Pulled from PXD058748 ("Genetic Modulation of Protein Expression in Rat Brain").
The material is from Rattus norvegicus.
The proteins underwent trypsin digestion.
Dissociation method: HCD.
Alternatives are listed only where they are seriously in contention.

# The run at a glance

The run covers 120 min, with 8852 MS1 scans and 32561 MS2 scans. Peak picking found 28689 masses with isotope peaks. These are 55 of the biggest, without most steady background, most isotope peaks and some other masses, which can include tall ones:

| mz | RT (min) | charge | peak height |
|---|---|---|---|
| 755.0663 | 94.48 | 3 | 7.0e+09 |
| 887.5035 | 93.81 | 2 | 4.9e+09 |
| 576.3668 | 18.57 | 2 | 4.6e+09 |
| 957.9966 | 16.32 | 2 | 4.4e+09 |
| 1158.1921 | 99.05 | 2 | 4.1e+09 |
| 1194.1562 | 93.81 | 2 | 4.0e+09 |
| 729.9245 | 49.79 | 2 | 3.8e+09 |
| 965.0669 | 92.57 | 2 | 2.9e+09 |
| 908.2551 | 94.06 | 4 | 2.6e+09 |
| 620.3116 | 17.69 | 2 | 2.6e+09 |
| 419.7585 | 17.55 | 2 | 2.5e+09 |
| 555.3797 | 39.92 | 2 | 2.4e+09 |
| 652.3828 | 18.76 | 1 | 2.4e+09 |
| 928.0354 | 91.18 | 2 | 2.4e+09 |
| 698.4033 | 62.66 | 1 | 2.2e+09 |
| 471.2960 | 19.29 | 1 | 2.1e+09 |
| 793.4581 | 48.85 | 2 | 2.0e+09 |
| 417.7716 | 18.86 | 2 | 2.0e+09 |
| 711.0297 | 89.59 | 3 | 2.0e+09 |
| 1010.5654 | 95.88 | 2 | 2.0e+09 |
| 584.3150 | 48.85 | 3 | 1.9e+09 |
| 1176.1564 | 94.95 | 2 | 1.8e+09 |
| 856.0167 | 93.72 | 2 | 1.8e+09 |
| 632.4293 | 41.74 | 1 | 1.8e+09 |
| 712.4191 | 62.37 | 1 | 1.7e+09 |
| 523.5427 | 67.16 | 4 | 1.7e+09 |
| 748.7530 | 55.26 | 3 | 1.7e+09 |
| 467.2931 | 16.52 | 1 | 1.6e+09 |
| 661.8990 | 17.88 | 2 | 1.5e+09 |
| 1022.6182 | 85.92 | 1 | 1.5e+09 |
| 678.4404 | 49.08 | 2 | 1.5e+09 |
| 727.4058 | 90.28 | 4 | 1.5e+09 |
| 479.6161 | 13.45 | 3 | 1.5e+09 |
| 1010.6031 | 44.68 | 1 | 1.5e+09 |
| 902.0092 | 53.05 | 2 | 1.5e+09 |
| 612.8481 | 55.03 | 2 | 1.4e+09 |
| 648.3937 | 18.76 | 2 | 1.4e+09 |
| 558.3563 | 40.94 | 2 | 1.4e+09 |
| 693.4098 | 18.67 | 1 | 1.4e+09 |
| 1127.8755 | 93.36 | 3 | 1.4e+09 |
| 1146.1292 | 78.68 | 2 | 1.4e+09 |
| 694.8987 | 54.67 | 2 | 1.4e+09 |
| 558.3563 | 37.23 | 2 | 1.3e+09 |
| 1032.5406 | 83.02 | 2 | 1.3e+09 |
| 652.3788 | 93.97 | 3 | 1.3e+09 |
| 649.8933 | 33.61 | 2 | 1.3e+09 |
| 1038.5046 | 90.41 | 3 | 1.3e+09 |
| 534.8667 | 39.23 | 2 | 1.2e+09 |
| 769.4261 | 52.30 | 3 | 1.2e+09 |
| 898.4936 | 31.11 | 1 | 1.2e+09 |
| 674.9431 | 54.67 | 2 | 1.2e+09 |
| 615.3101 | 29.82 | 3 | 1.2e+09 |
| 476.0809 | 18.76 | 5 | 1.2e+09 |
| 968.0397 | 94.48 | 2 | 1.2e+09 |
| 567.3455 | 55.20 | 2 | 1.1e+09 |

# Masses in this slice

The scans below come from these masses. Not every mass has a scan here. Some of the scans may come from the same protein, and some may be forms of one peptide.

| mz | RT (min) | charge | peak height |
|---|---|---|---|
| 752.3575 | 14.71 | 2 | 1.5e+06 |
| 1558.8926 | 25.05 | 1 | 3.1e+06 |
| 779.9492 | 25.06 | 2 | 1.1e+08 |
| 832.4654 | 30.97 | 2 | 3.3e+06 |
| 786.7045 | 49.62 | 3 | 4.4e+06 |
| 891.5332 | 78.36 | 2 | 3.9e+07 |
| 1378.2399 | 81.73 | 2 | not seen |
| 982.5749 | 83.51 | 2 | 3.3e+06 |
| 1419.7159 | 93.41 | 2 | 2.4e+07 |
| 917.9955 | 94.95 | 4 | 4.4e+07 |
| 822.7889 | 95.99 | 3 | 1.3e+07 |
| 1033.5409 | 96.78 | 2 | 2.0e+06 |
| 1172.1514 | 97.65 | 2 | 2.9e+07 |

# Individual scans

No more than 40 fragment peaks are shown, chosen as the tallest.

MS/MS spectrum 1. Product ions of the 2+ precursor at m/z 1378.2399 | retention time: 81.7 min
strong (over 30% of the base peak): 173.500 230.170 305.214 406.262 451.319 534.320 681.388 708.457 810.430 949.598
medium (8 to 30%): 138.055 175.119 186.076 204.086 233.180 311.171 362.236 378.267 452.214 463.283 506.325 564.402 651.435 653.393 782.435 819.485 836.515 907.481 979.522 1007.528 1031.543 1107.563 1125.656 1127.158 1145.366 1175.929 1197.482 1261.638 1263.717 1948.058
Interpreted peaks: 451.32 y1, 564.40 y2, 651.44 y3, 708.46 y4, 836.52 y5, 949.60 y6, 1263.72 y9, 406.26 b1, 463.28 b2, 534.32 b3, 681.39 b4, 810.43 b5, 907.48 b6, 1107.56 b8, 819.49 y5-NH3, 1261.64 b10-H2O, 378.27 a1, 506.33 a3, 653.39 a4, 782.44 a5, 305.21 intact tag
Candidates:
1. (+304.21)-TGAFEPAEATVNAQDLQGSLK(+304.21), probability 99%
Source protein: Notchless protein homolog 1 (Nle1, B2GV82)

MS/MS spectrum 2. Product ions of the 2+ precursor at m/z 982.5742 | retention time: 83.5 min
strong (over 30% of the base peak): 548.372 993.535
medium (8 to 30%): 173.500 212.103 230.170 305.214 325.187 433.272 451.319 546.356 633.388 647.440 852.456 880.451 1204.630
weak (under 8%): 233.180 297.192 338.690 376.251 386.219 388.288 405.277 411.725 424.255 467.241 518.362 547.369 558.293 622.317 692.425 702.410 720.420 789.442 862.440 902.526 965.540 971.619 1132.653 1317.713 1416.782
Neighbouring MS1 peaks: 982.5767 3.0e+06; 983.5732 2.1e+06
Interpreted peaks: 451.32 y1, 548.37 y2, 647.44 y3, 971.62 y6, 433.27 b1, 546.36 b2, 633.39 b3, 720.42 b4, 880.45 b5, 993.54 b6, 1204.63 b8, 1317.71 b9, 1416.78 b10, 702.41 b4-H2O, 862.44 b5-H2O, 405.28 a1, 518.36 a2, 692.43 a4, 852.46 a5, 965.54 a6, 212.10 int. PN, 325.19 int. LPN, 424.26 int. PNIV, 305.21 intact tag
Candidates:
1. (+304.21)-QLSSC(+57.02)LPNIVPK(+304.21), probability 99%
Source protein: Stalled ribosome sensor GCN1 (Gcn1, F1LRI5)

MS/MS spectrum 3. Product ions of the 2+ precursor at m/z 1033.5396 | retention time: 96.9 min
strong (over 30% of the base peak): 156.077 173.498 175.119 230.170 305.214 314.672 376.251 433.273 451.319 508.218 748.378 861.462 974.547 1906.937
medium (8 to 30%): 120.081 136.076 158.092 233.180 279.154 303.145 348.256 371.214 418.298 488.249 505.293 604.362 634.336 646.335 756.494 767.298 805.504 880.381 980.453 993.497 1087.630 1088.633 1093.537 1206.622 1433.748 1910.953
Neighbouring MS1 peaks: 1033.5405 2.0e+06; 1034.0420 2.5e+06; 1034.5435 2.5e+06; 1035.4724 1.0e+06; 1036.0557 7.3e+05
Interpreted peaks: 175.12 y1, 508.22 y4, 767.30 y7, 880.38 y8, 376.25 b1, 505.29 b2, 634.34 b3, 748.38 b4, 861.46 b5, 974.55 b6, 1087.63 b7, 158.09 y1-NH3, 348.26 a1, 305.21 intact tag, 1088.63 b7 iso1
Candidates:
1. (+304.21)-AEENLLLVLGSDMSDR, probability 99%
Source protein: Conserved oligomeric Golgi complex subunit 4 (Cog4, A6IZ72)

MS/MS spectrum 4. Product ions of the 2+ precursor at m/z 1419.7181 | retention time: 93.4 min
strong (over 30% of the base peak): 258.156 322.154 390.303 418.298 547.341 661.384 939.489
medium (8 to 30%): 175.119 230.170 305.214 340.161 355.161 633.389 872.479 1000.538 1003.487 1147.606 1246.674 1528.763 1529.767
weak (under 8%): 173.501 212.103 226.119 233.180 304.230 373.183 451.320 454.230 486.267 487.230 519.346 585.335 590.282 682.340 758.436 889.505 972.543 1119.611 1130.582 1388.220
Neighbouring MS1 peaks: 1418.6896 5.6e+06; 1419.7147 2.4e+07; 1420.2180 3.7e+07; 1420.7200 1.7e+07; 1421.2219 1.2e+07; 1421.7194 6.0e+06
Interpreted peaks: 175.12 y1, 322.15 y2, 1003.49 y8, 418.30 b1, 547.34 b2, 661.38 b3, 758.44 b4, 872.48 b5, 1000.54 b6, 1147.61 b7, 1246.67 b8, 258.16 y2-CH4SO, 373.18 y3-CH4SO, 486.27 y4-CH4SO, 585.34 y5-CH4SO, 939.49 y8-CH4SO, 1528.76 y13-CH4SO, 1130.58 b7-NH3, 390.30 a1, 519.35 a2, 633.39 a3, 972.54 a6, 1119.61 a7, 212.10 int. NP, 226.12 int. PQ, 340.16 int. PNQ, 355.16 int. PQE, 454.23 int. PQEV, 487.23 int. PNQF, 590.28 int. PLYTD, 682.34 int. PQEVLD, 305.21 intact tag, 1529.77 y13-CH4SO iso1
Candidates:
1. (+304.21)-IENPNQFVPLYTDPQEVLDM(+15.99)R, probability 99%
Source protein: Beta-adducin (Add2, Q05764)

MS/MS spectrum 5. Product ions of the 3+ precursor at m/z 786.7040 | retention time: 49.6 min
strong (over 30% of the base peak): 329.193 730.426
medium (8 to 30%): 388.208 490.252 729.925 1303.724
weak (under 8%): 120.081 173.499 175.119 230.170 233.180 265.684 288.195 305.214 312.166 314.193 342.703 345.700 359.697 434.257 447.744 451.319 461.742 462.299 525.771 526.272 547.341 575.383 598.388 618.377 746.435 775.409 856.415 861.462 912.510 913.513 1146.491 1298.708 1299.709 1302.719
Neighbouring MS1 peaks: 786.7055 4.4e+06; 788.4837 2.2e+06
Interpreted peaks: 175.12 y1, 329.19 y3, 856.42 y8, 312.17 y3-NH3, 775.41 b5-CH4SO, 120.08 imm(F), 305.21 intact tag
Candidates:
1. (+304.21)-GM(+15.99)LC(+57.02)GFGAVC(+57.02)EPSVEDPGR, probability 60%
Source protein: Agrin (Agrn, P25304), if the peptide is right

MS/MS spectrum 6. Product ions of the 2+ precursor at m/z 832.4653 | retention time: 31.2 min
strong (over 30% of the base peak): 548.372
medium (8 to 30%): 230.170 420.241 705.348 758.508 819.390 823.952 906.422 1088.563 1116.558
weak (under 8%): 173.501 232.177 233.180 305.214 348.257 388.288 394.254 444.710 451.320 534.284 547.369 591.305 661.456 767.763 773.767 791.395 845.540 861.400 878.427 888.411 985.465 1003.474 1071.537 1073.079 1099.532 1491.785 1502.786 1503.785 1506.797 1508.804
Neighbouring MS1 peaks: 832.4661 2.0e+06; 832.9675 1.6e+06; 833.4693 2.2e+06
Interpreted peaks: 451.32 y1, 548.37 y2, 661.46 y3, 758.51 y4, 845.54 y5, 420.24 b1, 534.28 b2, 591.31 b3, 705.35 b4, 819.39 b5, 906.42 b6, 1003.47 b7, 1116.56 b8, 888.41 b6-H2O, 985.47 b7-H2O, 1099.53 b8-NH3, 791.40 a5, 878.43 a6, 1088.56 a8, 823.95 precursor-NH3^2, 305.21 intact tag
Candidates:
1. (+304.21)-DNGNNSPLPK(+304.21), probability 99%
Source protein: Family with sequence similarity 117, member B (Fam117b, F1M8D5)

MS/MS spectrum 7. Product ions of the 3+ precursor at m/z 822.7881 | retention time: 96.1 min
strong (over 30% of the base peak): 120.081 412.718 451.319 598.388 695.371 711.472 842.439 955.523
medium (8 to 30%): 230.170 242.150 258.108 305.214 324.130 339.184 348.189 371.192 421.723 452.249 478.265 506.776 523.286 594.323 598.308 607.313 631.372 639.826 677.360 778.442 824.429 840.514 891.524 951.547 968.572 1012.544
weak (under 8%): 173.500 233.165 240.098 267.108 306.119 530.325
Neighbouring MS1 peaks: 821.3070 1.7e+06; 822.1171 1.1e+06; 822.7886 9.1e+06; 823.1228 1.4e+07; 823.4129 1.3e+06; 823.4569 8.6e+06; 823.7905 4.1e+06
Interpreted peaks: 451.32 y1, 598.39 y2, 711.47 y3, 840.51 y4, 968.57 y5, 452.25 b1, 523.29 b2, 594.32 b3, 695.37 b4, 842.44 b5, 955.52 b6, 1012.54 b7, 951.55 y5-NH3, 530.33 b3-CH4SO, 631.37 b4-CH4SO, 677.36 b4-H2O, 778.44 b5-CH4SO, 824.43 b5-H2O, 891.52 b6-CH4SO, 240.10 int. QE-H2O, 242.15 int. IQ, 258.11 int. QE, 371.19 int. IQE, 120.08 imm(F), 305.21 intact tag
Candidates:
1. (+304.21)-M(+15.99)AATFIGNSTAIQELFK(+304.21), probability 75%
2. (+304.21)-MSATFIGNSTAIQELFK(+304.21), probability 20%
The fragments do not clearly separate these candidates.
Source protein: Tubulin beta chain (Tubb4a, A6KQR9), if the peptide is right

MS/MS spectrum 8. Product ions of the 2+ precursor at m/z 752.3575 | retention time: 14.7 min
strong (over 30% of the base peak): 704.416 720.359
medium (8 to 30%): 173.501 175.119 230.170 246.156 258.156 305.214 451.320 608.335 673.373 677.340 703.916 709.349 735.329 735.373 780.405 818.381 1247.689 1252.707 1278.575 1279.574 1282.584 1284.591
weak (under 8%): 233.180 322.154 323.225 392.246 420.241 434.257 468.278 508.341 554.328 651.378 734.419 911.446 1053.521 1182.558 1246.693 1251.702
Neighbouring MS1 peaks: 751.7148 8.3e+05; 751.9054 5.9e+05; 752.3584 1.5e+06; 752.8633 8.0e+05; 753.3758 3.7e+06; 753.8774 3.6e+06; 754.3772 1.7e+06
Interpreted peaks: 175.12 y1, 322.15 y2, 392.25 b1, 780.41 b5, 911.45 b6, 1053.52 b8, 1182.56 b9, 258.16 y2-CH4SO, 818.38 y8-CH4SO, 720.36 precursor-CH4SO^2, 305.21 intact tag
Candidates:
1. (+304.21)-STETGMAAEM(+15.99)R, probability 90%
Source protein: Regulating synaptic membrane exocytosis protein 1 (Rims1, Q9JIR4)

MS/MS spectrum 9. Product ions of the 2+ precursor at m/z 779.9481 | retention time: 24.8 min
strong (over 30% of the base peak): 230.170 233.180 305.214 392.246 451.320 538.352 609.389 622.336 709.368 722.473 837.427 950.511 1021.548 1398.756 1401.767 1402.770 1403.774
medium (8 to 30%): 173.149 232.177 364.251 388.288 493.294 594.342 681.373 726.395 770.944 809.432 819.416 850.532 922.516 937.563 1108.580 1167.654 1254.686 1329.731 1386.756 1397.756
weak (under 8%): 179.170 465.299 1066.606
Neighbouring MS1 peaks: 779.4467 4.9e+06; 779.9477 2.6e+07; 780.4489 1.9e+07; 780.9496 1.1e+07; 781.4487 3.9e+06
Interpreted peaks: 451.32 y1, 538.35 y2, 609.39 y3, 722.47 y4, 850.53 y5, 937.56 y6, 1066.61 y7, 1167.65 y8, 392.25 b1, 493.29 b2, 622.34 b3, 709.37 b4, 837.43 b5, 950.51 b6, 1021.55 b7, 1108.58 b8, 819.42 b5-H2O, 364.25 a1, 465.30 a2, 594.34 a3, 681.37 a4, 809.43 a5, 922.52 a6, 770.94 precursor-H2O^2, 305.21 intact tag
Candidates:
1. (+304.21)-STESQLASK(+304.21), probability 99%
Source protein: Beta-adducin (Add2, Q05764)

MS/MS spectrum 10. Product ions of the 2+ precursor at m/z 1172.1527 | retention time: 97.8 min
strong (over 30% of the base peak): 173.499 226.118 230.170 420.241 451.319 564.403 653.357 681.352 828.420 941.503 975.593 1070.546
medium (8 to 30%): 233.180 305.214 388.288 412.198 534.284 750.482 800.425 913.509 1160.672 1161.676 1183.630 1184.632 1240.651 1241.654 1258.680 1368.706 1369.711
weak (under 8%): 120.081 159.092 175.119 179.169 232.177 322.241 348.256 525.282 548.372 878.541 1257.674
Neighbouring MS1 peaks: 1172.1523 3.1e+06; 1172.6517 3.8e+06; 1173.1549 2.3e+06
Interpreted peaks: 451.32 y1, 564.40 y2, 750.48 y3, 878.54 y4, 975.59 y5, 1160.67 y7, 420.24 b1, 534.28 b2, 681.35 b3, 828.42 b4, 941.50 b5, 1070.55 b6, 1183.63 b7, 1240.65 b8, 1368.71 b9, 653.36 a3, 800.43 a4, 913.51 a5, 226.12 int. QP, 412.20 int. PQW, 525.28 int. PQWL, 120.08 imm(F), 159.09 imm(W), 305.21 intact tag, 1161.68 y7 iso1, 1184.63 b7 iso1, 1241.65 b8 iso1, 1369.71 b9 iso1
Candidates:
1. (+304.21)-DNFFIELGQPQWLK(+304.21), probability 99%
Source protein: Sodium/calcium exchanger 2 (Slc8a2, P48768)

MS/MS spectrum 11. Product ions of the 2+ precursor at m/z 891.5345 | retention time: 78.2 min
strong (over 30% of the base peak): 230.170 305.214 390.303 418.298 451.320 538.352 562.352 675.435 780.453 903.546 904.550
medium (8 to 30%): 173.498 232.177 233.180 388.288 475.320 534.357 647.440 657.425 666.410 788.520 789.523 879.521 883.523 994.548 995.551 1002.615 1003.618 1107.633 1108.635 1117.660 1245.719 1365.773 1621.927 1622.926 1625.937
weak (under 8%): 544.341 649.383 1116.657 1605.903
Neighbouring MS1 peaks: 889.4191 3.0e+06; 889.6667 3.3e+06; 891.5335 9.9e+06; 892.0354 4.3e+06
Interpreted peaks: 451.32 y1, 538.35 y2, 666.41 y3, 780.45 y4, 879.52 y5, 994.55 y6, 1107.63 y7, 418.30 b1, 475.32 b2, 562.35 b3, 675.44 b4, 788.52 b5, 903.55 b6, 1002.62 b7, 1116.66 b8, 649.38 y3-NH3, 544.34 b3-H2O, 657.43 b4-H2O, 390.30 a1, 534.36 a3, 647.44 a4, 305.21 intact tag, 904.55 b6 iso1, 995.55 y6 iso1, 1108.64 y7 iso1
Candidates:
1. (+304.21)-IGSLIDVNQSK(+304.21), probability 99%
Source protein: Protein mago nashi homolog (Magoh, Q27W02)

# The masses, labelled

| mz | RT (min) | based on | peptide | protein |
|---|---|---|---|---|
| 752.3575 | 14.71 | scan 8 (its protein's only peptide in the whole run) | (+304.21)-STETGMAAEM(+15.99)R | Rims1 (rests on one peptide) |
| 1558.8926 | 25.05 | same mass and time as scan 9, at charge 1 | (+304.21)-STESQLASK(+304.21) | Add2 |
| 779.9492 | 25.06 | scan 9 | (+304.21)-STESQLASK(+304.21) | Add2 |
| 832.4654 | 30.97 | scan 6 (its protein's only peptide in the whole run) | (+304.21)-DNGNNSPLPK(+304.21) | Fam117b (rests on one peptide) |
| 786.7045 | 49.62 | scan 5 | (+304.21)-GM(+15.99)LC(+57.02)GFGAVC(+57.02)EPSVEDPGR (uncertain) | Agrn, if the peptide is right |
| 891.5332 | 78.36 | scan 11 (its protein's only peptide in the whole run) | (+304.21)-IGSLIDVNQSK(+304.21) | Magoh (rests on one peptide) |
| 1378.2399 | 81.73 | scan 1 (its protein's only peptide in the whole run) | (+304.21)-TGAFEPAEATVNAQDLQGSLK(+304.21) | Nle1 (rests on one peptide) |
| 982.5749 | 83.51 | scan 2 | (+304.21)-QLSSC(+57.02)LPNIVPK(+304.21) | Gcn1 |
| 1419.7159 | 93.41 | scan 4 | (+304.21)-IENPNQFVPLYTDPQEVLDM(+15.99)R | Add2 |
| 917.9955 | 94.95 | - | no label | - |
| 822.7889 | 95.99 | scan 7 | (+304.21)-M(+15.99)AATFIGNSTAIQELFK(+304.21) (uncertain) | Tubb4a, if the peptide is right |
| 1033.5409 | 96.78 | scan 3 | (+304.21)-AEENLLLVLGSDMSDR | Cog4 |
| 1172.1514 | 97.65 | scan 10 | (+304.21)-DNFFIELGQPQWLK(+304.21) | Slc8a2 |

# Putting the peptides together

- Scans 4 and 9: 2 peptides of Beta-adducin (Add2, Q05764). These scans cover residues 479-499 and 532-540 of its 725 residues.